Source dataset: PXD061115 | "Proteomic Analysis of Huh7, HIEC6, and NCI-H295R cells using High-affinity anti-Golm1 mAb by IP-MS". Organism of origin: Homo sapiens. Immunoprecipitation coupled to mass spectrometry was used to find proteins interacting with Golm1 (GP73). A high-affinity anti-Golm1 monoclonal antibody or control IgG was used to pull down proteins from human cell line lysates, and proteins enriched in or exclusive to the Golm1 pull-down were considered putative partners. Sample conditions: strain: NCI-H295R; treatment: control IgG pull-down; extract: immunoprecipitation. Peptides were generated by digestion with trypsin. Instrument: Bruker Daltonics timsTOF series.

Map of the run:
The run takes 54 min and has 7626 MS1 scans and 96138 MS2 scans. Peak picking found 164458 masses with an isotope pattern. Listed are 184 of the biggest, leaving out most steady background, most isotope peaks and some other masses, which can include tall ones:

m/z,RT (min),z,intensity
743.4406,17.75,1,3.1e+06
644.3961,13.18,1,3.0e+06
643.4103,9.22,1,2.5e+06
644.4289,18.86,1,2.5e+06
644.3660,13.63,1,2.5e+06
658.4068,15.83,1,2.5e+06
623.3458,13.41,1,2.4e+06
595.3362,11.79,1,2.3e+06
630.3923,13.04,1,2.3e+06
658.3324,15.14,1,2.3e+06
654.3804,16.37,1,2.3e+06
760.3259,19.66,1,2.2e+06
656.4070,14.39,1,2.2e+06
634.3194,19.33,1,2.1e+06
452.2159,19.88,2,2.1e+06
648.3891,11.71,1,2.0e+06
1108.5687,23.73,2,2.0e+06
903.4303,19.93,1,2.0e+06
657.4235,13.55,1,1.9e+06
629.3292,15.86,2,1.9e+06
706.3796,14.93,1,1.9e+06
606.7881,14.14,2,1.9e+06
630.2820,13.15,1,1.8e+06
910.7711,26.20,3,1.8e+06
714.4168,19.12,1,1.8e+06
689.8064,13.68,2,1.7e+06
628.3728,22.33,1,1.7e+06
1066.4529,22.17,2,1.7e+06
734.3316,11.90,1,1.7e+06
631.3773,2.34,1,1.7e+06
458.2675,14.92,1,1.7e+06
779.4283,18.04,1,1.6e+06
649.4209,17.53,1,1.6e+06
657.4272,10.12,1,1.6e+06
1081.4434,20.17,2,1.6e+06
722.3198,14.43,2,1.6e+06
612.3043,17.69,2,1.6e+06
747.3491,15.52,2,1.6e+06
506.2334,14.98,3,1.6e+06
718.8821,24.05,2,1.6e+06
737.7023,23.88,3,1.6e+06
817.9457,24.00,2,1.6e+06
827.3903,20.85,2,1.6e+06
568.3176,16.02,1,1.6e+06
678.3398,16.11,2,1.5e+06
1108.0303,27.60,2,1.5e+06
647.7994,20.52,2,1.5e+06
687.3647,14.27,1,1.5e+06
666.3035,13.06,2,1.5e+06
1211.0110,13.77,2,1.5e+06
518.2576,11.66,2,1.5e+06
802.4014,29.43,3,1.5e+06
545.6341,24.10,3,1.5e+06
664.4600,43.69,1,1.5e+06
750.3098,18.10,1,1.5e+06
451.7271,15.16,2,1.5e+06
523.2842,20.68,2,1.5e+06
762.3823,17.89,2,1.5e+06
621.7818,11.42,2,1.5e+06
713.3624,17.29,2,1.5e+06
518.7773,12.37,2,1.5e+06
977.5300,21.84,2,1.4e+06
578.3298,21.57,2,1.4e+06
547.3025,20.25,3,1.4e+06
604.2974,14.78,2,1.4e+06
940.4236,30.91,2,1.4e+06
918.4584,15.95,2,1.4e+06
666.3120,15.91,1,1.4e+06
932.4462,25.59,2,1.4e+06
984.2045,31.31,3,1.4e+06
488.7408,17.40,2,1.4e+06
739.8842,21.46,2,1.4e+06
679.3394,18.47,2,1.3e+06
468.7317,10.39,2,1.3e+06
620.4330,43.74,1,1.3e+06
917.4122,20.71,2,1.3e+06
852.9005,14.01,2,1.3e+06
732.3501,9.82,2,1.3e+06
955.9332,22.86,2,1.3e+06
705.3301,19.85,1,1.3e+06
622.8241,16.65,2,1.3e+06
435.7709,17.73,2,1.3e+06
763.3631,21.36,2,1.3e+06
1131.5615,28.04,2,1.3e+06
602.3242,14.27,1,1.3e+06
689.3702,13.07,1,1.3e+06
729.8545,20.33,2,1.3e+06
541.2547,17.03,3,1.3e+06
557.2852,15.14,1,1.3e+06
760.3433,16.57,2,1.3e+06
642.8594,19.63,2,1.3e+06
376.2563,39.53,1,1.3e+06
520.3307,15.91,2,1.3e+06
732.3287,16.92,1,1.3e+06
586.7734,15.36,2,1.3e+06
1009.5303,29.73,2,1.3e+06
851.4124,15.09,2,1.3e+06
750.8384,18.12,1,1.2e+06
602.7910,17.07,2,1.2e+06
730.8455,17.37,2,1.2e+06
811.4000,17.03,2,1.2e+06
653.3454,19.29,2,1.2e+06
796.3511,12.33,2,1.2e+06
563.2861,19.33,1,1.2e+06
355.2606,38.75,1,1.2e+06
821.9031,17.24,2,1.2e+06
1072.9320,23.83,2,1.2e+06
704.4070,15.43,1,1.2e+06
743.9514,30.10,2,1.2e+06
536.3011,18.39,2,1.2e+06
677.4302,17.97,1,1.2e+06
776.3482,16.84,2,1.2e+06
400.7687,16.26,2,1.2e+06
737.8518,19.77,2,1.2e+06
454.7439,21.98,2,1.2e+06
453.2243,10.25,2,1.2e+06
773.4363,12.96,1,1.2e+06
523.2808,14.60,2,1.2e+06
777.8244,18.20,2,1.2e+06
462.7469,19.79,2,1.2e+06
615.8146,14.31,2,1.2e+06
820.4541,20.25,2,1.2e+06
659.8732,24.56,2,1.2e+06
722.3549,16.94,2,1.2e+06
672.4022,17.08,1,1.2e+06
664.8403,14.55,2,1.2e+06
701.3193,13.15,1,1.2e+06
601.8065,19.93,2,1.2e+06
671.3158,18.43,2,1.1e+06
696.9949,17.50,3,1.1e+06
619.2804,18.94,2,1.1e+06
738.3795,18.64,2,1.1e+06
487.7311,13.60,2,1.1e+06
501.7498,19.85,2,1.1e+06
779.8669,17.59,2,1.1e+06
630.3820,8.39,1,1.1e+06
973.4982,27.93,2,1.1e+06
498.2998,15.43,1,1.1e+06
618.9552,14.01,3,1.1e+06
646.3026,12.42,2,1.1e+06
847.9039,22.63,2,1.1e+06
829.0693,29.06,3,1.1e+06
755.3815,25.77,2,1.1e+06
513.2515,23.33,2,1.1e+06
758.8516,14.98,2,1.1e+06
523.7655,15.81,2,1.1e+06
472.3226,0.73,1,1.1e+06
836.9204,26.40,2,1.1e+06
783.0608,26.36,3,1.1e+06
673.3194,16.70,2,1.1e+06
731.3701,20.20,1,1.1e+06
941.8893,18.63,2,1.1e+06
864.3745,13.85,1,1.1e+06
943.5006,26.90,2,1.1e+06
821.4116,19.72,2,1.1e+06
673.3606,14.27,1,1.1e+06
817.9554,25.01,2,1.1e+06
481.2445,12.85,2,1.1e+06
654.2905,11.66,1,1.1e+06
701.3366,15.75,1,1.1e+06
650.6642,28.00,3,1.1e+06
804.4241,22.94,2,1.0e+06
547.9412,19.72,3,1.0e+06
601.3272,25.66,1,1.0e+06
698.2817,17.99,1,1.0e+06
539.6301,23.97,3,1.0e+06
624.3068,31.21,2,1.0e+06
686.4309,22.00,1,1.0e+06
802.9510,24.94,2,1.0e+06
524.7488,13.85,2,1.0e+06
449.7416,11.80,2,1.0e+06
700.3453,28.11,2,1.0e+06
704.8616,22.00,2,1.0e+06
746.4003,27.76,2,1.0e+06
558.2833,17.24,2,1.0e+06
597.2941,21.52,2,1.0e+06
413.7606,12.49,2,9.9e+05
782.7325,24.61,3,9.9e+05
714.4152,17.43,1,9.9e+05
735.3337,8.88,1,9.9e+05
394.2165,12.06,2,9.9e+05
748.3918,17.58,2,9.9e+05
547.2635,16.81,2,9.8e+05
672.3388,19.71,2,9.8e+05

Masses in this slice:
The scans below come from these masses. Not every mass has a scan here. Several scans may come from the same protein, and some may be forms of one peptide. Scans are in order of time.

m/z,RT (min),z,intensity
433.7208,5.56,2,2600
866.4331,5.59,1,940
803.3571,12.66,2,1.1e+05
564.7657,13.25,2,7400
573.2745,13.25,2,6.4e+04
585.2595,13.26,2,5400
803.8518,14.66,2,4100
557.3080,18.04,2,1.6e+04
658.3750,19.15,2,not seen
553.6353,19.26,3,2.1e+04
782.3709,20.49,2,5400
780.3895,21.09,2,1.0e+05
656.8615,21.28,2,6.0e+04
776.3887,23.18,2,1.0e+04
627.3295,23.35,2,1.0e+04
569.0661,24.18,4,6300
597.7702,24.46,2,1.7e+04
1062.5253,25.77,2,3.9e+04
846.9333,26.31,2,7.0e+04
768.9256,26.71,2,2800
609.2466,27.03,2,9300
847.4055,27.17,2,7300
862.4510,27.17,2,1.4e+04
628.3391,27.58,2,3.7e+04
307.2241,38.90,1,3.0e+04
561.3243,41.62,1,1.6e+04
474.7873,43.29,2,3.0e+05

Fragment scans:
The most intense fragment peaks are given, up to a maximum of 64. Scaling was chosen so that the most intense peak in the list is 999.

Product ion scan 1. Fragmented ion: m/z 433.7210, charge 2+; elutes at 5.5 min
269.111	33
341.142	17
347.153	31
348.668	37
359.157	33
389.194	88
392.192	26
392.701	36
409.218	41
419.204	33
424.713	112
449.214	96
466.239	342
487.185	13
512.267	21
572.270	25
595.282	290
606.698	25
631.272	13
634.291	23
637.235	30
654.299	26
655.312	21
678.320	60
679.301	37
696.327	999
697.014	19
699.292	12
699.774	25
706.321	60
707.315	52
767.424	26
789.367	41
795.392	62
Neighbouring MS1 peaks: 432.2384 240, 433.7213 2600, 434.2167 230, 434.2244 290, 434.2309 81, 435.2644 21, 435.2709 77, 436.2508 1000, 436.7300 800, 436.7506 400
Marked peaks: 348.668 -> y6^2+ | 359.157 -> int(TEGA) | 389.194 -> y7-18^2+ | 392.192 -> y3-17 | 409.218 -> y3 | 424.713 -> p-18^2+ | 449.214 -> y4-17 | 466.239 -> y4 | 595.282 -> y5 | 678.320 -> y6-18 | 679.301 -> y6-17 | 696.327 -> y6 | 795.392 -> y7
Possible identities:
1. AVTEGAYR: 0.99
Protein: Myosin-14 (MYH14, Q7Z406)

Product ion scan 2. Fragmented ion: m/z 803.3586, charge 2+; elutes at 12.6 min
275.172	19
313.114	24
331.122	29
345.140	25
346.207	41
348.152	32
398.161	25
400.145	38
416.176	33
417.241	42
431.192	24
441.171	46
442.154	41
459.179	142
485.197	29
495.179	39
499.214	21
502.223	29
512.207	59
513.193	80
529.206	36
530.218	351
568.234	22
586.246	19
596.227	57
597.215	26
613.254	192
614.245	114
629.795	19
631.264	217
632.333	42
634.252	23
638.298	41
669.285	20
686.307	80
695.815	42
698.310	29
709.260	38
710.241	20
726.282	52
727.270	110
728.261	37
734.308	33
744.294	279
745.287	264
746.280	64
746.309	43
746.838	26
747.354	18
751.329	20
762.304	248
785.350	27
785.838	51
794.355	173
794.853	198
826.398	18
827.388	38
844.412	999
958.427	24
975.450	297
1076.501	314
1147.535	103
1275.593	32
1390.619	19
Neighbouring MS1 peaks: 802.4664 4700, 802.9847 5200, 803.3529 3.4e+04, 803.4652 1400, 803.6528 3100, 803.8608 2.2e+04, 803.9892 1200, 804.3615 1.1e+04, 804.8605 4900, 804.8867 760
Marked peaks: 275.172 -> y2 | 313.114 -> b3-18 | 331.122 -> b3 | 345.140 -> int(TDQ) | 346.207 -> y3 | 416.176 -> int(TDQA) | 417.241 -> y4 | 441.171 -> b4-18 | 442.154 -> b4-17 | 459.179 -> b4 | 499.214 -> int(PDNTA) | 502.223 -> a5 | 512.207 -> b5-18 | 513.193 -> b5-17 | 530.218 -> b5 | 613.254 -> b6-18 | 614.245 -> b6-17 | 631.264 -> b6 | 632.333 -> y6 | 638.298 -> y12^2+ | 695.815 -> y13^2+ | 734.308 -> a7 | 744.294 -> b7-18 | 747.354 -> y7 | 762.304 -> b7 | 794.355 -> p-18^2+ | 794.853 -> p-17^2+ | 826.398 -> y8-18 | 827.388 -> y8-17 | 844.412 -> y8 | 958.427 -> y9-17 | 975.450 -> y9 | 1076.501 -> y10 | 1147.535 -> y11 | 1275.593 -> y12 | 1390.619 -> y13
Possible identities:
1. NTDQATMPDNTAAQK: 0.99
Protein: Myosin-14 (MYH14, Q7Z406)

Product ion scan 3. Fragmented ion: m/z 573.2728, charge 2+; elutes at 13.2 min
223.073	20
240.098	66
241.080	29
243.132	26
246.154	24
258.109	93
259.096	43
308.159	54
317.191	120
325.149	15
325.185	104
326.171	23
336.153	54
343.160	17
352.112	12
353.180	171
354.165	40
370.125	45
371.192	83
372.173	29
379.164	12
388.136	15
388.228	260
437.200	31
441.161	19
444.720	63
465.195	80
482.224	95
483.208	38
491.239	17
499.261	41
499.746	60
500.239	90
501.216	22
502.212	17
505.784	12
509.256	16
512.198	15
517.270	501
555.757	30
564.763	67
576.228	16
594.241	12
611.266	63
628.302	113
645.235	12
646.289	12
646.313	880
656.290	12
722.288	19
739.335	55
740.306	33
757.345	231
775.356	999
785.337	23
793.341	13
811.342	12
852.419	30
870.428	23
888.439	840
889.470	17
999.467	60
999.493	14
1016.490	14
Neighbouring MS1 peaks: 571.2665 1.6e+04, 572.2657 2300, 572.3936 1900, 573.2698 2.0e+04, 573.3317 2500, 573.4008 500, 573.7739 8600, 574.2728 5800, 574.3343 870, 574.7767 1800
Marked peaks: 240.098 -> b2-18 | 241.080 -> b2-17 | 243.132 -> int(LE) | 246.154 -> y2 | 258.109 -> b2 | 317.191 -> y3 | 343.160 -> int(EAAA) | 353.180 -> b3-18 | 354.165 -> b3-17 | 370.125 -> int(EEE-18) | 371.192 -> b3 | 372.173 -> int(LEE) | 388.136 -> int(EEE) | 388.228 -> y4 | 444.720 -> y8^2+ | 482.224 -> b4-18 | 483.208 -> b4-17 | 499.261 -> y5-18 | 499.746 -> y9-18^2+ | 500.239 -> b4 | 501.216 -> int(LEEE) | 517.270 -> y5 | 564.763 -> p-17^2+ | 611.266 -> b5-18 | 628.302 -> y6-18 | 646.313 -> y6 | 740.306 -> b6-18 | 757.345 -> y7-18 | 775.356 -> y7 | 811.342 -> b7-18 | 870.428 -> y8-18 | 888.439 -> y8 | 999.467 -> y9-17 | 1016.490 -> y9
Possible identities:
1. EQLEEEAAAR: 0.99
Protein: Myosin-14 (MYH14, Q7Z406)

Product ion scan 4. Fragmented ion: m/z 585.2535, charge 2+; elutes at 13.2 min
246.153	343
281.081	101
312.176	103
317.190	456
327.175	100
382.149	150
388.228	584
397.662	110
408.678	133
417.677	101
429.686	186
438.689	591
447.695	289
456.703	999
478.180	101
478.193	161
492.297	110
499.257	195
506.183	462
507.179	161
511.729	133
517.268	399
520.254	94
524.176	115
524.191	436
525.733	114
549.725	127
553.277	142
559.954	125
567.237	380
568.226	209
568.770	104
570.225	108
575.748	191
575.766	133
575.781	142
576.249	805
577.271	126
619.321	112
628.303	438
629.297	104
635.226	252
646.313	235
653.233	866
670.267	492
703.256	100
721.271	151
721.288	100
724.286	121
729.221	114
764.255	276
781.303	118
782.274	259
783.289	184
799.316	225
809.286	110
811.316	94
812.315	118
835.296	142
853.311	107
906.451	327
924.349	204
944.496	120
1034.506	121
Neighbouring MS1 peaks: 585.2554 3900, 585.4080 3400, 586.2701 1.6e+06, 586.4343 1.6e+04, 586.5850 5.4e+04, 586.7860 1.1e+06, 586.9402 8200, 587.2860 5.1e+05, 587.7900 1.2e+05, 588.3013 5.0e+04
Compared with scan 3, the neutral mass is about 23.96 Da heavier. Recurring here: that scan's y2, y3, y4, y5 and y6. Moved by the same mass, divided by the ion's charge: that scan's b4 to 524.191, y7 to 799.316, y8^2+ to 456.703.
Marked peaks: 246.153 -> y2 | 317.190 -> y3 | 388.228 -> y4 | 447.695 -> y8-18^2+ | 456.703 -> y8^2+ | 499.257 -> y5-18 | 506.183 -> b4-18 | 511.729 -> y9-18^2+ | 517.268 -> y5 | 524.191 -> b4 | 576.249 -> p-18^2+ | 628.303 -> y6-18 | 635.226 -> b5-18 | 646.313 -> y6 | 653.233 -> b5 | 781.303 -> y7-18 | 782.274 -> b6 | 799.316 -> y7 | 835.296 -> b7-18 | 853.311 -> b7 | 924.349 -> b8
Possible identities:
1. EQLEEEAAAR plus an aluminium ion in place of three protons (+23.958 Da), site not determined: 0.90
Protein: Myosin-14 (MYH14, Q7Z406)

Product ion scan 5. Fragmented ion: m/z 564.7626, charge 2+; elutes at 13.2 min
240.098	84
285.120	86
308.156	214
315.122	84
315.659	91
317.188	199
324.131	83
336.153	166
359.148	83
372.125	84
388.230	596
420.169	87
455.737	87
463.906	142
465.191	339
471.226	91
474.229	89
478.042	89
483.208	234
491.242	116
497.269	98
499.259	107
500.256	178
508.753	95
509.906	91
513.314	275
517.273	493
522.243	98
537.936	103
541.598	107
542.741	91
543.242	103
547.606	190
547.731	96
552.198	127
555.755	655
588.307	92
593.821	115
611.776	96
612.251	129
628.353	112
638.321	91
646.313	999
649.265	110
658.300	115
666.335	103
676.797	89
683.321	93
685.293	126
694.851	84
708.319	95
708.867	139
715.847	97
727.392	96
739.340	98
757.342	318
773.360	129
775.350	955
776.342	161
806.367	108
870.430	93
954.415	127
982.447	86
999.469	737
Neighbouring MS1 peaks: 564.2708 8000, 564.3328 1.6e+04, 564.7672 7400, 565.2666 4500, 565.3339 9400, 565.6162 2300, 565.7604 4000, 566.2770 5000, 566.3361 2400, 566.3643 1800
Against scan 3, this peptide measures about 17.02 Da lighter. Recurring here: scan 3's y3, y4, y5, y6 and y7. Moved by the same mass: that scan's b4 to 483.208, y9 to 999.469.
Marked peaks: 317.188 -> y3 | 336.153 -> b3-18 | 388.230 -> y4 | 465.191 -> b4-18 | 483.208 -> b4 | 491.242 -> y9-18^2+ | 499.259 -> y5-18 | 500.256 -> y5-17 | 517.273 -> y5 | 555.755 -> p-18^2+ | 612.251 -> b5 | 646.313 -> y6 | 757.342 -> y7-18 | 775.350 -> y7 | 870.430 -> y8-18 | 954.415 -> b9 | 982.447 -> y9-17 | 999.469 -> y9
Possible identities:
1. EQ(-nh3)LEEEAAAR: 0.65
Protein: Myosin-14 (MYH14, Q7Z406), if the peptide is right

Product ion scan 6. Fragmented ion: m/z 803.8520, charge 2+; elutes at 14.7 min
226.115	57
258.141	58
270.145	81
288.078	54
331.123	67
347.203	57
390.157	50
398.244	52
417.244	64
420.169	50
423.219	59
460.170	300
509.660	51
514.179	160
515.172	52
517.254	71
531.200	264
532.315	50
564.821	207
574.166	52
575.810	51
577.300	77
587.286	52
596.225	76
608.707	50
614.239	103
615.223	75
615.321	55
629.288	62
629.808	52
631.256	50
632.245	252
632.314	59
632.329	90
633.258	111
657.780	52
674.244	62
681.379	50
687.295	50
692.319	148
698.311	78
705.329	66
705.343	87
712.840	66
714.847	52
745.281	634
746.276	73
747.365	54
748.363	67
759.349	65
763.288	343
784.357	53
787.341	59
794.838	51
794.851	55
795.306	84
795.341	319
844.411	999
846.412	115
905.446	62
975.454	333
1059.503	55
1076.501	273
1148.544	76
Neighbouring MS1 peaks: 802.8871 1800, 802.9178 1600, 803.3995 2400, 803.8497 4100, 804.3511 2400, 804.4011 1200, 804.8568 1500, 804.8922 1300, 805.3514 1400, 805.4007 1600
Against scan 2, the neutral mass is about 0.99 Da heavier. Recurring here: scan 2's b3, y4, y6, y7, y8, y9 and y10. Moved by the same mass: scan 2's b4 to 460.170, b5 to 531.200, b6 to 632.245, b7 to 763.288.
Marked peaks: 258.141 -> y2-17 | 331.123 -> b3 | 417.244 -> y4 | 460.170 -> b4 | 514.179 -> b5-17 | 531.200 -> b5 | 614.239 -> b6-18 | 615.223 -> b6-17 | 632.245 -> b6 | 632.329 -> y6 | 687.295 -> y13-18^2+ | 745.281 -> b7-18 | 746.276 -> b7-17 | 747.365 -> y7 | 763.288 -> b7 | 794.851 -> p-18^2+ | 795.341 -> p-17^2+ | 844.411 -> y8 | 975.454 -> y9 | 1076.501 -> y10
Possible identities:
1. NTDQ(deam)ATMPDNTAAQK: 0.65
2. N(deam)TDQATMPDNTAAQK: 0.35
Same sequence; the site is what is uncertain.
Protein: Myosin-14 (MYH14, Q7Z406)

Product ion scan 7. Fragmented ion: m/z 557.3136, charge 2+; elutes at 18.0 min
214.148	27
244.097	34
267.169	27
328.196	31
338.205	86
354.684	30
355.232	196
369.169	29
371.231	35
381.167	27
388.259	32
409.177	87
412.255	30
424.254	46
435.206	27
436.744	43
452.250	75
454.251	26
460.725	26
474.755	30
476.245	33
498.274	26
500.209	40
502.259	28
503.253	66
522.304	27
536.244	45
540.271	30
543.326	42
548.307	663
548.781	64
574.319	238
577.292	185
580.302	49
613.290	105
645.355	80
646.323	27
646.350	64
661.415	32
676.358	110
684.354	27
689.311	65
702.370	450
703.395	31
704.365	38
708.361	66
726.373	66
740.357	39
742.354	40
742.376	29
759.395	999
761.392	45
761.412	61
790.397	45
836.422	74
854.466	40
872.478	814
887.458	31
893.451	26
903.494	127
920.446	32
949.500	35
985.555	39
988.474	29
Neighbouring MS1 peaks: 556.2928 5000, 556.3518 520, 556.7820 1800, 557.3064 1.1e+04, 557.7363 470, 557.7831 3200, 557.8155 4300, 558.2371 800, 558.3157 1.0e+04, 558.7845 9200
Marked peaks: 338.205 -> b3-17 | 355.232 -> b3 | 371.231 -> y3-17 | 388.259 -> y3 | 412.255 -> b4 | 436.744 -> y9^2+ | 452.250 -> b5-17 | 522.304 -> b6-18 | 548.307 -> p-18^2+ | 574.319 -> y5 | 580.302 -> b7-17 | 645.355 -> y6 | 684.354 -> y7-18 | 702.370 -> y7 | 708.361 -> b8-18 | 726.373 -> b8 | 742.376 -> y8-17 | 759.395 -> y8 | 836.422 -> b9-18 | 854.466 -> y9-18 | 872.478 -> y9 | 949.500 -> b10-18 | 985.555 -> y10
Possible identities:
1. QLLGGAGEQLK: 0.99
Protein: Myosin-14 (MYH14, Q7Z406)

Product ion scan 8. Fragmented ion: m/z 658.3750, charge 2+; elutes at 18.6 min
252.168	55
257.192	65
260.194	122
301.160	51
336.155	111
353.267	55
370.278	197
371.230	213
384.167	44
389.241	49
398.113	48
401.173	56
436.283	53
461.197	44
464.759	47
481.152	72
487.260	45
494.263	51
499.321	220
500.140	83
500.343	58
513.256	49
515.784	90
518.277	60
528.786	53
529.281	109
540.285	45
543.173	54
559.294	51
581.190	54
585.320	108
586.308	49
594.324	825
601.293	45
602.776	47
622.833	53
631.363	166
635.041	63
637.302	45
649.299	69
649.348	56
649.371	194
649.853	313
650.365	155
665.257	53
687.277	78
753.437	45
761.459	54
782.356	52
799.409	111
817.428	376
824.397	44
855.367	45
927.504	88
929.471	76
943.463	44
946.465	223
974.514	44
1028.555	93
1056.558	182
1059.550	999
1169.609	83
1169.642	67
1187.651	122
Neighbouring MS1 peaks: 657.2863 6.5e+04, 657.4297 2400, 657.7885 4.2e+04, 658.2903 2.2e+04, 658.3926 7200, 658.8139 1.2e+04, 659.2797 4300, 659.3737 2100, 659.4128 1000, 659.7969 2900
Marked peaks: 257.192 -> b2 | 260.194 -> y2 | 370.278 -> b3 | 371.230 -> y3-18 | 389.241 -> y3 | 499.321 -> b4 | 518.277 -> y4 | 528.786 -> b9^2+ | 585.320 -> b10^2+ | 594.324 -> y10^2+ | 631.363 -> y5 | 649.371 -> p-18^2+ | 649.853 -> p-17^2+ | 799.409 -> y7-18 | 817.428 -> y7 | 927.504 -> b8 | 946.465 -> y8 | 1028.555 -> a9 | 1056.558 -> b9 | 1059.550 -> y9 | 1169.642 -> b10 | 1187.651 -> y10
Possible identities:
1. KKLEGELEELK: 0.99
Protein: Myosin-14 (MYH14, Q7Z406)

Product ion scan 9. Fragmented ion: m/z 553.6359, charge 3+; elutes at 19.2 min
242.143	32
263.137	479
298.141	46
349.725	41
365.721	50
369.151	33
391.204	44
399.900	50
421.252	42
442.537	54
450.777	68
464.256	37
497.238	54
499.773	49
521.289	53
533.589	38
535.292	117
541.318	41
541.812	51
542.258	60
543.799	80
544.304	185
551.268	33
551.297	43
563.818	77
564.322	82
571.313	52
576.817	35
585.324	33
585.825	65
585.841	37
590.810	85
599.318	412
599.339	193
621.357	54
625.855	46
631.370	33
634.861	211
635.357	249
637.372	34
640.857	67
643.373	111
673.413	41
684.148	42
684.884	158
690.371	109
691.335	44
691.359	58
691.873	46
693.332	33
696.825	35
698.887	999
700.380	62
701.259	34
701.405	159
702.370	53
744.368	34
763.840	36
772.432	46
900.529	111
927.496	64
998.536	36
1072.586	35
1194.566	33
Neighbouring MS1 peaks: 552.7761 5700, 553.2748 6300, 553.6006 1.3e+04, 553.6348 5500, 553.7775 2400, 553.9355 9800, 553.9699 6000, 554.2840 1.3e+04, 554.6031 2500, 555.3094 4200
Marked peaks: 263.137 -> y2 | 298.141 -> int(PEA) | 391.204 -> y3 | 450.777 -> b9^2+ | 497.238 -> int(PEAAQ) | 563.818 -> b11^2+ | 564.322 -> b11^2+ isotope | 599.339 -> b12^2+ | 625.855 -> b13-18^2+ | 634.861 -> b13^2+ | 635.357 -> b13^2+ isotope | 690.371 -> b14-17^2+ | 698.887 -> b14^2+ | 900.529 -> b9
Possible identities:
1. KAPPRPGPVPEAAQPF: 0.75
Protein: Myosin-14 (MYH14, Q7Z406), if the peptide is right

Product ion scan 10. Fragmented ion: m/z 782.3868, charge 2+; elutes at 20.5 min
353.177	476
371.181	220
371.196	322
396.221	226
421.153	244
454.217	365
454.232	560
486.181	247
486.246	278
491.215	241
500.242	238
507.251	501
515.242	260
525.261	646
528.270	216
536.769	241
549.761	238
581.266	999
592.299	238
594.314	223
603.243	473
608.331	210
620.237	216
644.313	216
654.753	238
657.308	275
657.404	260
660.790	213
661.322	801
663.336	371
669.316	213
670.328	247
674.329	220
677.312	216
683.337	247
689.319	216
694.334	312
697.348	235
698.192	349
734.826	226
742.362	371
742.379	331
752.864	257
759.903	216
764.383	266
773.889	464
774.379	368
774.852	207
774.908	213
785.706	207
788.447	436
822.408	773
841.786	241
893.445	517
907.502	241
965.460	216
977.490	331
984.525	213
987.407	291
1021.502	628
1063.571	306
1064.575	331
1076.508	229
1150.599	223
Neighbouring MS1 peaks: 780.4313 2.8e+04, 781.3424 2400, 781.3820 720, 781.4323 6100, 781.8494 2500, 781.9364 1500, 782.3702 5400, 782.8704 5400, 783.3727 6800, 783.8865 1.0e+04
Marked peaks: 353.177 -> b3-18 | 454.232 -> b4-18 | 525.261 -> b5-18 | 581.266 -> y4 | 661.322 -> y11^2+ | 822.408 -> y6 | 893.445 -> y7 | 1021.502 -> y8
Possible identities:
1. ELQTAQAQLSEW(kyn)R: 0.85
Protein: Myosin-14 (MYH14, Q7Z406)

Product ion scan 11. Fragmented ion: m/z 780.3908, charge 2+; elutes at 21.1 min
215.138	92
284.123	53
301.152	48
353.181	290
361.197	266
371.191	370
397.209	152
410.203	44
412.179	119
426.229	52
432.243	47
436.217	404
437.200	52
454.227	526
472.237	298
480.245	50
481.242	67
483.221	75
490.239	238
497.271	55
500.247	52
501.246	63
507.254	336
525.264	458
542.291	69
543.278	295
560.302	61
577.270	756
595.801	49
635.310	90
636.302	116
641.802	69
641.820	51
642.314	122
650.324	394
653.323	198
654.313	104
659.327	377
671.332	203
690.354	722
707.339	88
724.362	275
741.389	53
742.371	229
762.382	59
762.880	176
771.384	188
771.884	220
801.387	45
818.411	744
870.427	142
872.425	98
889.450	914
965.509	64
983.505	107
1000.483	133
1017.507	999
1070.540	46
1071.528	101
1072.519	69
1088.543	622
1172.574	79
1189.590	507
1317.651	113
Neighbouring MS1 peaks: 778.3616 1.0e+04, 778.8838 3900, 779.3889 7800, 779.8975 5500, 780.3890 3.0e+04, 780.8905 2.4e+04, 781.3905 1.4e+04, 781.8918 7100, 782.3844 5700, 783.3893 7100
Compared with scan 10, this peptide measures about 3.99 Da lighter. Shifted by that mass, divided by the ion's charge: scan 10's y4 to 577.270, y6 to 818.411, y7 to 889.450, y8 to 1017.507, y11^2+ to 659.327.
Marked peaks: 215.138 -> a2 | 301.152 -> int(QTA) | 353.181 -> b3-18 | 361.197 -> y2 | 371.191 -> b3 | 454.227 -> b4-18 | 472.237 -> b4 | 490.239 -> y3 | 500.247 -> y8-18^2+ | 525.264 -> b5-18 | 543.278 -> b5 | 577.270 -> y4 | 650.324 -> y11-18^2+ | 653.323 -> b6-18 | 659.327 -> y11^2+ | 671.332 -> b6 | 690.354 -> y5 | 724.362 -> b7-18 | 742.371 -> b7 | 771.384 -> p-18^2+ | 771.884 -> p-17^2+ | 801.387 -> y6-17 | 818.411 -> y6 | 870.427 -> b8 | 872.425 -> y7-17 | 889.450 -> y7 | 965.509 -> b9-18 | 983.505 -> b9 | 1000.483 -> y8-17 | 1017.507 -> y8 | 1070.540 -> b10 | 1088.543 -> y9 | 1172.574 -> y10-17 | 1189.590 -> y10 | 1317.651 -> y11
Possible identities:
1. ELQTAQAQLSEWR: 0.99
Protein: Myosin-14 (MYH14, Q7Z406)

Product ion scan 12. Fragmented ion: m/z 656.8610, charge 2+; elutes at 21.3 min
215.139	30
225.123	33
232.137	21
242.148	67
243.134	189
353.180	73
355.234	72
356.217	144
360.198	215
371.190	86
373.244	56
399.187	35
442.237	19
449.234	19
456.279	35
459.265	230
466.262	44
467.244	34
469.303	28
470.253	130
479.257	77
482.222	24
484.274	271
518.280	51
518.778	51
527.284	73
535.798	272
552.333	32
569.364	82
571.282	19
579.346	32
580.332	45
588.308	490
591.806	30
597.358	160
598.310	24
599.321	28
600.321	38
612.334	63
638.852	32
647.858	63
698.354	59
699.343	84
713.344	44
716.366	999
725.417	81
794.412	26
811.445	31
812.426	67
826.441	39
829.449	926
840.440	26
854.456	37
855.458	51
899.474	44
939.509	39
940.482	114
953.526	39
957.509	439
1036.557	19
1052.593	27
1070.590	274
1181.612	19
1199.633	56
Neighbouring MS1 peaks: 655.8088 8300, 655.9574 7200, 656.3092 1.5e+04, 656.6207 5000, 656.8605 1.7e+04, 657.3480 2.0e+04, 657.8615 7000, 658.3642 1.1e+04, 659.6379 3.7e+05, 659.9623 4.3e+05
Marked peaks: 215.139 -> a2 | 225.123 -> b2-18 | 232.137 -> y2 | 242.148 -> int(LQ) | 243.134 -> b2 | 353.180 -> int(ELQ-18) | 355.234 -> int(LQL) | 356.217 -> b3 | 360.198 -> y3 | 371.190 -> int(ELQ) | 442.237 -> y4-17 | 456.279 -> a4 | 459.265 -> y4 | 466.262 -> b4-18 | 467.244 -> b4-17 | 470.253 -> y8-18^2+ | 479.257 -> y8^2+ | 484.274 -> b4 | 527.284 -> y9-17^2+ | 535.798 -> y9^2+ | 569.364 -> a5 | 571.282 -> y5-17 | 579.346 -> b5-18 | 580.332 -> b5-17 | 588.308 -> y5 | 591.806 -> y10-17^2+ | 597.358 -> b5 | 600.321 -> y10^2+ | 647.858 -> p-18^2+ | 698.354 -> y6-18 | 699.343 -> y6-17 | 716.366 -> y6 | 725.417 -> b6 | 811.445 -> y7-18 | 812.426 -> y7-17 | 829.449 -> y7 | 854.456 -> b7 | 940.482 -> y8-17 | 953.526 -> b8 | 957.509 -> y8 | 1070.590 -> y9 | 1181.612 -> y10-18 | 1199.633 -> y10
Possible identities:
1. LELQLQEVQGR: 0.99
Protein: Myosin-14 (MYH14, Q7Z406)

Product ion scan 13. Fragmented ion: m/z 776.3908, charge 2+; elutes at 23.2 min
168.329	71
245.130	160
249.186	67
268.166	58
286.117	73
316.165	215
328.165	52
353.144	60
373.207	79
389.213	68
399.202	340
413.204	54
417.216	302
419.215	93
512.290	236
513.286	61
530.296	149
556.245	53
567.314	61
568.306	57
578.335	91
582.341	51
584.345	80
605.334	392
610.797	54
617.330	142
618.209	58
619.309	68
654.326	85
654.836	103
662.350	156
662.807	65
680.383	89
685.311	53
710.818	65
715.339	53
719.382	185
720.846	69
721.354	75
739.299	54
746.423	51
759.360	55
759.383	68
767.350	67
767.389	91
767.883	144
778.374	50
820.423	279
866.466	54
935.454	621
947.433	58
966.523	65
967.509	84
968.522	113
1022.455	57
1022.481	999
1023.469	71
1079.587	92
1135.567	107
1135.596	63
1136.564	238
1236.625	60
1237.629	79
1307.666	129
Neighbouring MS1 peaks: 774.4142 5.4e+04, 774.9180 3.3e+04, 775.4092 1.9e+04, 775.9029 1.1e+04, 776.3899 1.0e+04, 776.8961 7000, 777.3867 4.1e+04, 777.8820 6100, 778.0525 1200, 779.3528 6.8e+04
Marked peaks: 245.130 -> b2 | 316.165 -> b3 | 373.207 -> int(ATLS) | 399.202 -> b4-18 | 417.216 -> b4 | 512.290 -> b5-18 | 530.296 -> b5 | 605.334 -> y5 | 617.330 -> b6 | 654.326 -> y12^2+ | 715.339 -> b7-17 | 719.382 -> y6 | 767.389 -> p-18^2+ | 767.883 -> p-17^2+ | 820.423 -> y7 | 935.454 -> y8 | 947.433 -> b9 | 1022.481 -> y9 | 1135.567 -> y10 | 1236.625 -> y11 | 1237.629 -> y11 isotope | 1307.666 -> y12
Possible identities:
1. LMATLSN(deam)TNPSFVR: 0.99
Protein: Myosin-14 (MYH14, Q7Z406)

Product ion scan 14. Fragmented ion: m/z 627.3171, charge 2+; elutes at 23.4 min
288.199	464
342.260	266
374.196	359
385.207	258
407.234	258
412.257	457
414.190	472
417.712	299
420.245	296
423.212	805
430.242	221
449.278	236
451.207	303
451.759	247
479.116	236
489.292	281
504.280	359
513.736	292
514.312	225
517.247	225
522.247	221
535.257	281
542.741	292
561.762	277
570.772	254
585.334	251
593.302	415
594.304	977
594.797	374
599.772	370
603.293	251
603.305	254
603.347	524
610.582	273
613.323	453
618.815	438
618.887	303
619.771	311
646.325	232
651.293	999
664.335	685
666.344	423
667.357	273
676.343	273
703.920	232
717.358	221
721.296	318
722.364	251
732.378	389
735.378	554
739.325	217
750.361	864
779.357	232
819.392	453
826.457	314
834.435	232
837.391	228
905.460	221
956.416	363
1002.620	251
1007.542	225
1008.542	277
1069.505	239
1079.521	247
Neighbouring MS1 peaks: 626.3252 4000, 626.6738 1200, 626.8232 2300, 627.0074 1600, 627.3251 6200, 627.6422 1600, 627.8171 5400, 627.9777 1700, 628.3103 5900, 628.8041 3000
Marked peaks: 288.199 -> y2 | 451.207 -> b4 | 504.280 -> y4 | 522.247 -> b5 | 535.257 -> y9^2+ | 561.762 -> y10-18^2+ | 570.772 -> y10^2+ | 585.334 -> y5-18 | 603.347 -> y5 | 618.815 -> p-17^2+ | 651.293 -> b6 | 722.364 -> a7 | 732.378 -> y6 | 750.361 -> b7 | 819.392 -> b8-18 | 837.391 -> b8 | 956.416 -> y8 | 1069.505 -> y9 | 1079.521 -> b10
Possible identities:
1. LALEAEVSELR + an aluminium ion in place of three protons (+23.958 Da) (site open): 0.90
Protein: Myosin-14 (MYH14, Q7Z406)

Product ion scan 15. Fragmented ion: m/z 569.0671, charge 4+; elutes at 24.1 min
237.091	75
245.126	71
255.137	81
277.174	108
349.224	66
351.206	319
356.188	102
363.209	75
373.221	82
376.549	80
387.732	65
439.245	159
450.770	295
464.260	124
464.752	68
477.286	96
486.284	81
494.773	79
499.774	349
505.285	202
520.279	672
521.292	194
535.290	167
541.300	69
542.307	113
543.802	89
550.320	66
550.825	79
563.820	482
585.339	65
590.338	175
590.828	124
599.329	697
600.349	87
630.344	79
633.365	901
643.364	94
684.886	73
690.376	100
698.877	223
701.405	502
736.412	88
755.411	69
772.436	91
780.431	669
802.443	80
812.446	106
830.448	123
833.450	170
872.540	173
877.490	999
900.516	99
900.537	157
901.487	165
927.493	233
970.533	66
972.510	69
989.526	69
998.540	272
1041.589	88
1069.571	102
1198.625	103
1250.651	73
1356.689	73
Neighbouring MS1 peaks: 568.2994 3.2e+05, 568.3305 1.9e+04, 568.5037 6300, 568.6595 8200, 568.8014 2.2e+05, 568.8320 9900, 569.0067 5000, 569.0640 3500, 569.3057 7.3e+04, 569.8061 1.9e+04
Marked peaks: 245.126 -> int(PF) | 356.188 -> y3-17 | 373.221 -> y3 | 439.245 -> y7^2+ | 450.770 -> b9^2+ | 494.773 -> y8-17^2+ | 505.285 -> int(PPRPG) | 520.279 -> y4 | 563.820 -> b11^2+ | 585.339 -> b17^3+ | 590.338 -> b12-18^2+ | 590.828 -> b12-17^2+ | 599.329 -> b12^2+ | 633.365 -> y5 | 690.376 -> b14-17^2+ | 698.877 -> b14^2+ | 780.431 -> y6 | 812.446 -> b16-17^2+ | 872.540 -> a9 | 877.490 -> y7 | 900.537 -> b9 | 1356.689 -> y12-17
Possible identities:
1. KAPPRPGPVPEAAQPFLFTPR: 0.90
Protein: Myosin-14 (MYH14, Q7Z406)

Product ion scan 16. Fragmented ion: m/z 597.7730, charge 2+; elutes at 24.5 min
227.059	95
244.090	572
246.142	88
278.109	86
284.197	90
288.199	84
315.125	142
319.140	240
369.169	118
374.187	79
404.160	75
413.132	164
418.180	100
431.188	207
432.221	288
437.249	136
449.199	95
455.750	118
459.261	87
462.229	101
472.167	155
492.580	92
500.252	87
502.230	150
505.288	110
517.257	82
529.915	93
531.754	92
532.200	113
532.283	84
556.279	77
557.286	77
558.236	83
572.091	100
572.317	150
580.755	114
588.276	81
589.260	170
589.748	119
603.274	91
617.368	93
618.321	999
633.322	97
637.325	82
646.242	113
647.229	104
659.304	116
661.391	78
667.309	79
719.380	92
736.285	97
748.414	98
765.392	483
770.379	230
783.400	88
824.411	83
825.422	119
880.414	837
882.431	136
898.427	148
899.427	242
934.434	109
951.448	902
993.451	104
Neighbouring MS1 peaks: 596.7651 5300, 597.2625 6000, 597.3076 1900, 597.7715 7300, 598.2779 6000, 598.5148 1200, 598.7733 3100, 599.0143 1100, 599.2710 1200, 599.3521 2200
Marked peaks: 244.090 -> b2 | 315.125 -> b3 | 319.140 -> y2 | 374.187 -> y6-18^2+ | 413.132 -> b4-17 | 432.221 -> y3 | 437.249 -> int(SVLH) | 449.199 -> int(DFSV) | 531.754 -> y9-17^2+ | 589.260 -> p-17^2+ | 618.321 -> y5 | 646.242 -> b6-18 | 647.229 -> b6-17 | 765.392 -> y6 | 880.414 -> y7 | 951.448 -> y8
Possible identities:
1. DQADFSVLHY: 0.99
Protein: Myosin-14 (MYH14, Q7Z406)

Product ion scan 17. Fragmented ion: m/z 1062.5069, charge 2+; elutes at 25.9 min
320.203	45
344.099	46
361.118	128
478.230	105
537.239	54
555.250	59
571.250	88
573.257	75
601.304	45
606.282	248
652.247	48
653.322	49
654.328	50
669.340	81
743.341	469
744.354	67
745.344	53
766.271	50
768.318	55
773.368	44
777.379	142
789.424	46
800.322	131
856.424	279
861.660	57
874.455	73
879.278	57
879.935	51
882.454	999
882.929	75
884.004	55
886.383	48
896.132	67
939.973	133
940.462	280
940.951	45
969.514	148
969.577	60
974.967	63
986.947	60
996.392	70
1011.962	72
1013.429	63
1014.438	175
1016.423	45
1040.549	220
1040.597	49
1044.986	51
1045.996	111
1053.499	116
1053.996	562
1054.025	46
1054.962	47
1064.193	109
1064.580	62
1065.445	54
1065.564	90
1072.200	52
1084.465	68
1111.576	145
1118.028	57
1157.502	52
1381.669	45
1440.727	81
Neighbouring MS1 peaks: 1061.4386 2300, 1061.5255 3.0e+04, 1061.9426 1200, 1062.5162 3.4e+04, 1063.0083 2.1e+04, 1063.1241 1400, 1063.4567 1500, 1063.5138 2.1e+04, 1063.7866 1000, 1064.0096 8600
Marked peaks: 361.118 -> b3 | 478.230 -> y4 | 571.250 -> b5 | 606.282 -> y5 | 653.322 -> int(PLNDNV) | 654.328 -> y12-17^2+ | 743.341 -> y6 | 777.379 -> y14^2+ | 800.322 -> b7 | 856.424 -> y7 | 882.454 -> y16^2+ | 939.973 -> y17^2+ | 969.514 -> y8 | 996.392 -> b9-17 | 1013.429 -> b9 | 1040.549 -> y9 | 1053.499 -> p-18^2+ | 1053.996 -> p-17^2+ | 1084.465 -> b10 | 1111.576 -> y10 | 1381.669 -> b13
Possible identities:
1. NMDPLNDNVAALLHQSTDR: 0.99
Protein: Myosin-14 (MYH14, Q7Z406)

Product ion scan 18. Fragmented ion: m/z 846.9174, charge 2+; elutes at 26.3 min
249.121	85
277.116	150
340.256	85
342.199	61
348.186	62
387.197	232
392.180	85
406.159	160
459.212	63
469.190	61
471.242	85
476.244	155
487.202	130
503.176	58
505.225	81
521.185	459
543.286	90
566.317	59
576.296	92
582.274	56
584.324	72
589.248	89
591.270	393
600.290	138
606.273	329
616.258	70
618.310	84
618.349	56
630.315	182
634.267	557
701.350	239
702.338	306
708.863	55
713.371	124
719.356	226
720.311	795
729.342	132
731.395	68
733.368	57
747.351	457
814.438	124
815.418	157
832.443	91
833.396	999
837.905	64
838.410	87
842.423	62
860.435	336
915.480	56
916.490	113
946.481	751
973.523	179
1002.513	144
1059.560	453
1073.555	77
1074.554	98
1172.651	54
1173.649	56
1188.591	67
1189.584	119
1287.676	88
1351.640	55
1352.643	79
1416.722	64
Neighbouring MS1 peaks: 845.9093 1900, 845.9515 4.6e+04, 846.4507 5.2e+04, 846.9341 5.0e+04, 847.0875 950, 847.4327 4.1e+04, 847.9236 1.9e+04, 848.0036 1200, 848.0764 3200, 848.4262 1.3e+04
Marked peaks: 249.121 -> a2 | 277.116 -> b2 | 340.256 -> int(LLL) | 342.199 -> int(DLL) | 348.186 -> y3 | 406.159 -> b3 | 459.212 -> y4-17 | 471.242 -> int(EDLL) | 476.244 -> y4 | 487.202 -> int(EEDL) | 503.176 -> b4-18 | 521.185 -> b4 | 591.270 -> y5 | 606.273 -> a5 | 616.258 -> b5-18 | 634.267 -> b5 | 708.863 -> y12^2+ | 719.356 -> a6 | 720.311 -> y6 | 729.342 -> b6-18 | 747.351 -> b6 | 832.443 -> a7 | 833.396 -> y7 | 837.905 -> p-18^2+ | 838.410 -> p-17^2+ | 842.423 -> b7-18 | 860.435 -> b7 | 946.481 -> y8 | 973.523 -> b8 | 1059.560 -> y9 | 1172.651 -> y10 | 1173.649 -> y10 isotope | 1287.676 -> y11 | 1416.722 -> y12
Possible identities:
1. FEEDLLLLEDQNSK: 0.99
Protein: Myosin-14 (MYH14, Q7Z406)

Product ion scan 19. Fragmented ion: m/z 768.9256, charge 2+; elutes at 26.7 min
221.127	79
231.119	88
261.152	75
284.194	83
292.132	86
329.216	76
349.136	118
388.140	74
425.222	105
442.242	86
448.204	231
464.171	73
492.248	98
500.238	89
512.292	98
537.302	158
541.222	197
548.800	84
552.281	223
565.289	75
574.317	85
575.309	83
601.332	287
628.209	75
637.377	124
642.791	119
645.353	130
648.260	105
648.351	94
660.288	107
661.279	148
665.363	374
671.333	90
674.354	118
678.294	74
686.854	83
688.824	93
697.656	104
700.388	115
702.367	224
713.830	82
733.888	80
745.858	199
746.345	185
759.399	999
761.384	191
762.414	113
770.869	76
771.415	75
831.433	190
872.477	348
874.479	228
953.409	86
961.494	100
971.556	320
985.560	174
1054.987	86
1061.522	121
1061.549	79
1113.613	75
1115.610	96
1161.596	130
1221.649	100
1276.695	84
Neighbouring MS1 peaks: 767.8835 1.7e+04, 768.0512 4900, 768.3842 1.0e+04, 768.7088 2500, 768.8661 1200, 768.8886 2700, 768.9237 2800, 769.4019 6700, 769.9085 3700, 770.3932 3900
Against scan 7, this peptide measures about 423.22 Da heavier. The peaks in common include that scan's y5, y6, y7, y8, y9 and y10.
Marked peaks: 284.194 -> int(LLG) | 548.800 -> y11-17^2+ | 552.281 -> b4 | 574.317 -> y5 | 645.353 -> y6 | 665.363 -> b5 | 702.367 -> y7 | 759.399 -> y8 | 872.477 -> y9 | 874.479 -> b8-18 | 985.560 -> y10 | 1113.613 -> y11 | 1276.695 -> y12
Possible identities:
1. IFYQLLGGAGEQLK: 0.99
Protein: Myosin-14 (MYH14, Q7Z406)

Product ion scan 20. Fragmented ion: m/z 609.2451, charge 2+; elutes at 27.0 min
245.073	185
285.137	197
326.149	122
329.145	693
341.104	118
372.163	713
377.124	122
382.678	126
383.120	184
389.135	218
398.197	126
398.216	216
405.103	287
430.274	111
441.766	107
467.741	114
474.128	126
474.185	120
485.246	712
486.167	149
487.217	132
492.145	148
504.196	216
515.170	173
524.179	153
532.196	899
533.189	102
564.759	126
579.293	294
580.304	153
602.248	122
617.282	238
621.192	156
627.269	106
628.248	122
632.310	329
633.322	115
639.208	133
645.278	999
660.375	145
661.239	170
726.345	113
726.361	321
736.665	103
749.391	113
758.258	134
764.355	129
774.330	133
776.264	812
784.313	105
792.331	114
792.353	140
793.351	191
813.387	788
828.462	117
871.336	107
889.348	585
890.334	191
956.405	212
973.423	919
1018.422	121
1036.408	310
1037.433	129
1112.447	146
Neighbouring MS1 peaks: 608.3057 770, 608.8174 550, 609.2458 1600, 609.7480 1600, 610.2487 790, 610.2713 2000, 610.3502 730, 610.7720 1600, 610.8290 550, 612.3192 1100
Marked peaks: 245.073 -> b2 | 329.145 -> y2 | 372.163 -> int(SFH) | 398.197 -> y6-18^2+ | 398.216 -> int(FHI) | 405.103 -> b3 | 474.128 -> b4-18 | 485.246 -> int(SFHI) | 487.217 -> y7^2+ | 492.145 -> b4 | 524.179 -> int(EC(cam)SF) | 532.196 -> int(C(cam)SFH) | 579.293 -> y4 | 621.192 -> b5-18 | 639.208 -> b5 | 726.361 -> y5 | 758.258 -> b6-18 | 776.264 -> b6 | 813.387 -> y6 | 871.336 -> b7-18 | 889.348 -> b7 | 973.423 -> y7 | 1018.422 -> b8-18 | 1036.408 -> b8
Possible identities:
1. DEC(cam)SFHIFY: 0.99
Protein: Myosin-14 (MYH14, Q7Z406)

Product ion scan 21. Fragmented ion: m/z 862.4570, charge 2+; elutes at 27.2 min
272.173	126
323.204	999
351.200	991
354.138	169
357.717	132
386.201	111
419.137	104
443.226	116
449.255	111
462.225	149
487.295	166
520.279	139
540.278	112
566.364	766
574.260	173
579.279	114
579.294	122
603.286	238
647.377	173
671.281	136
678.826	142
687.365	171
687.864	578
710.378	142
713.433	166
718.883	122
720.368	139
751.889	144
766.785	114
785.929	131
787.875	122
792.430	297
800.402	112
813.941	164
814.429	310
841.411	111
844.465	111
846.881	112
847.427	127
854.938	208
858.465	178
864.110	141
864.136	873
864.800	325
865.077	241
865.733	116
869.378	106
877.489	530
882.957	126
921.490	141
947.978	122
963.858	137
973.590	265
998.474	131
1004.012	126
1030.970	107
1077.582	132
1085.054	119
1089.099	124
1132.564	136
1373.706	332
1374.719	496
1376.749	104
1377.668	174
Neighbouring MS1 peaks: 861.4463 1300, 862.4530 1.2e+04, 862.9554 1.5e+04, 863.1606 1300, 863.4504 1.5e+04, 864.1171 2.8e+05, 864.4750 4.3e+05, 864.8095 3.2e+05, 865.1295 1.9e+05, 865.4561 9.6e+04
Marked peaks: 272.173 -> y2 | 323.204 -> a4 | 351.200 -> b4 | 520.279 -> y4 | 687.365 -> y12^2+ | 813.941 -> y15^2+ | 847.427 -> b9 | 877.489 -> y7 | 1373.706 -> y12 | 1374.719 -> y12 isotope
Possible identities:
1. PGPVPEAAQPFLFTPR: 0.35
Protein: Myosin-14 (MYH14, Q7Z406), if the peptide is right

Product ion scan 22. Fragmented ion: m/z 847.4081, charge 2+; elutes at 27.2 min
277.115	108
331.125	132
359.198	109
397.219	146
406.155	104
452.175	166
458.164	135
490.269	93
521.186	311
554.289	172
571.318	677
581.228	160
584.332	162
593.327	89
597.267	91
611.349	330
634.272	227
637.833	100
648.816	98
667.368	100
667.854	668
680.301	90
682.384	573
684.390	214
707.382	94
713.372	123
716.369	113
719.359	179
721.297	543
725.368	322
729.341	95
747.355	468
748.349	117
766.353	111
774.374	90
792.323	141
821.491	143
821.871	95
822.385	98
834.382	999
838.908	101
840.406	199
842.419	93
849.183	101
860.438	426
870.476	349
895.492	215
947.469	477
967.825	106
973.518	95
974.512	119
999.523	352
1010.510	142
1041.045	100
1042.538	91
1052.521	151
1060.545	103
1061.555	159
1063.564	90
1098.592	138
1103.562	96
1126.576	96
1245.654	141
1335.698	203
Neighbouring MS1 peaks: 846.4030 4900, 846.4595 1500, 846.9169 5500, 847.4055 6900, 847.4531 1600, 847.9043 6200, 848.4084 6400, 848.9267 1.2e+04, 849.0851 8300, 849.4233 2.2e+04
Against scan 18, this peptide measures about 0.98 Da heavier. Shared peaks include scan 18's b2, b3, b4, b5, b6, b7 and b8. Shifted by that mass: that scan's y6 to 721.297, y7 to 834.382, y8 to 947.469, y9 to 1060.545.
Marked peaks: 277.115 -> b2 | 331.125 -> int(QN(deam)S) | 406.155 -> b3 | 521.186 -> b4 | 634.272 -> b5 | 719.359 -> a6 | 721.297 -> y6 | 729.341 -> b6-18 | 747.355 -> b6 | 834.382 -> y7 | 838.908 -> p-17^2+ | 842.419 -> b7-18 | 860.438 -> b7 | 947.469 -> y8 | 973.518 -> b8 | 1042.538 -> y9-18 | 1060.545 -> y9
Possible identities:
1. FEEDLLLLEDQN(deam)SK: 0.60
2. FEEDLLLLEDQ(deam)NSK: 0.30
Same sequence; the site is what is uncertain.
Protein: Myosin-14 (MYH14, Q7Z406)

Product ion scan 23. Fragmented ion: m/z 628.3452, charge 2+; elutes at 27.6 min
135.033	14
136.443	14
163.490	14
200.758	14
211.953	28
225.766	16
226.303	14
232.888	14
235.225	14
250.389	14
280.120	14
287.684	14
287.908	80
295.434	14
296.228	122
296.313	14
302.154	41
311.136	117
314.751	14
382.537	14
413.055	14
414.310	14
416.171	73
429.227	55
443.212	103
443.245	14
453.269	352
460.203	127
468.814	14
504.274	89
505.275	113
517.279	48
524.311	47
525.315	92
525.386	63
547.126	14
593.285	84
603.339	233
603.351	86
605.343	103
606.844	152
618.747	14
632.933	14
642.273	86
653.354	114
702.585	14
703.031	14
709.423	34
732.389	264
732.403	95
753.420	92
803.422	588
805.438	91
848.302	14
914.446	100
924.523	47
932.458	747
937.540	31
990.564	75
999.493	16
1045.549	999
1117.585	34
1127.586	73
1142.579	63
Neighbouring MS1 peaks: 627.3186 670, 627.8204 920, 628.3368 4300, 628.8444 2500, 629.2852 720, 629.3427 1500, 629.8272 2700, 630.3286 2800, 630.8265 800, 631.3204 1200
Against scan 14, the neutral mass is about 2.06 Da heavier. Shared peaks include scan 14's y4, y5 and y6. Moved by the same mass: scan 14's b4 to 453.269, b5 to 524.311, b6 to 653.354.
Marked peaks: 296.228 -> a3 | 443.212 -> int(LEAE) | 453.269 -> b4 | 504.274 -> y4 | 524.311 -> b5 | 603.351 -> y5 | 653.354 -> b6 | 732.389 -> y6 | 803.422 -> y7 | 914.446 -> y8-18 | 932.458 -> y8 | 1045.549 -> y9
Possible identities:
1. (+26)-LALEAEVSELR: 0.90
Protein: Myosin-14 (MYH14, Q7Z406)

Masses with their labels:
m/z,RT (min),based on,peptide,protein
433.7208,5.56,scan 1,AVTEGAYR,MYH14
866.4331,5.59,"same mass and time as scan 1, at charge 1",AVTEGAYR,MYH14
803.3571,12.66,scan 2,NTDQATMPDNTAAQK,MYH14
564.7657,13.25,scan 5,EQ(-nh3)LEEEAAAR (uncertain),"MYH14, if the peptide is right"
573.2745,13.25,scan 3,EQLEEEAAAR,MYH14
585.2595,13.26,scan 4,EQLEEEAAAR with an aluminium ion in place of three protons (+23.958 Da) (unlocalised),MYH14
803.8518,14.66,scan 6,NTDQ(deam)ATMPDNTAAQK (site uncertain),MYH14
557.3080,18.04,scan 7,QLLGGAGEQLK,MYH14
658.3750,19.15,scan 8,KKLEGELEELK,MYH14
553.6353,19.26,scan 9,KAPPRPGPVPEAAQPF (uncertain),"MYH14, if the peptide is right"
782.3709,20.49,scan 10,ELQTAQAQLSEW(kyn)R,MYH14
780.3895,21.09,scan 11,ELQTAQAQLSEWR,MYH14
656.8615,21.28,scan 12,LELQLQEVQGR,MYH14
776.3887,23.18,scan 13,LMATLSN(deam)TNPSFVR,MYH14
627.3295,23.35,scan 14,LALEAEVSELR with an aluminium ion in place of three protons (+23.958 Da); the site is not settled,MYH14
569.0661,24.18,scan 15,KAPPRPGPVPEAAQPFLFTPR,MYH14
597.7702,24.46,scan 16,DQADFSVLHY,MYH14
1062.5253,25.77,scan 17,NMDPLNDNVAALLHQSTDR,MYH14
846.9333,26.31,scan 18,FEEDLLLLEDQNSK,MYH14
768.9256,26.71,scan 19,IFYQLLGGAGEQLK,MYH14
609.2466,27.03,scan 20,DEC(cam)SFHIFY,MYH14
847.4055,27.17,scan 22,FEEDLLLLEDQN(deam)SK (site uncertain),MYH14
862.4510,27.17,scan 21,PGPVPEAAQPFLFTPR (only a guess),"MYH14, if the peptide is right"
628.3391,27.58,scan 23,(+26)-LALEAEVSELR,MYH14
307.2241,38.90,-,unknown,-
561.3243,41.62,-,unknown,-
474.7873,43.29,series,"probably an ethoxylated polymer, in a series 44.026 Da apart in neutral mass",-

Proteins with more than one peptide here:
- Scans 1, 2, 3, 4, 6, 7, 8, 10, 11, 12, 13, 14, 15, 16, 17, 18, 19, 20, 22 and 23: 15 peptides of Myosin-14 (MYH14, Q7Z406). These scans cover residues 12-32, 176-183, 297-316, 385-399, 590-599, 614-632, 681-694, 1000-1013, 1244-1254, 1274-1284, 1367-1376, 1382-1394 and 1637-1647 of its 1995 residues. Scans 5, 9 and 21 may belong here too.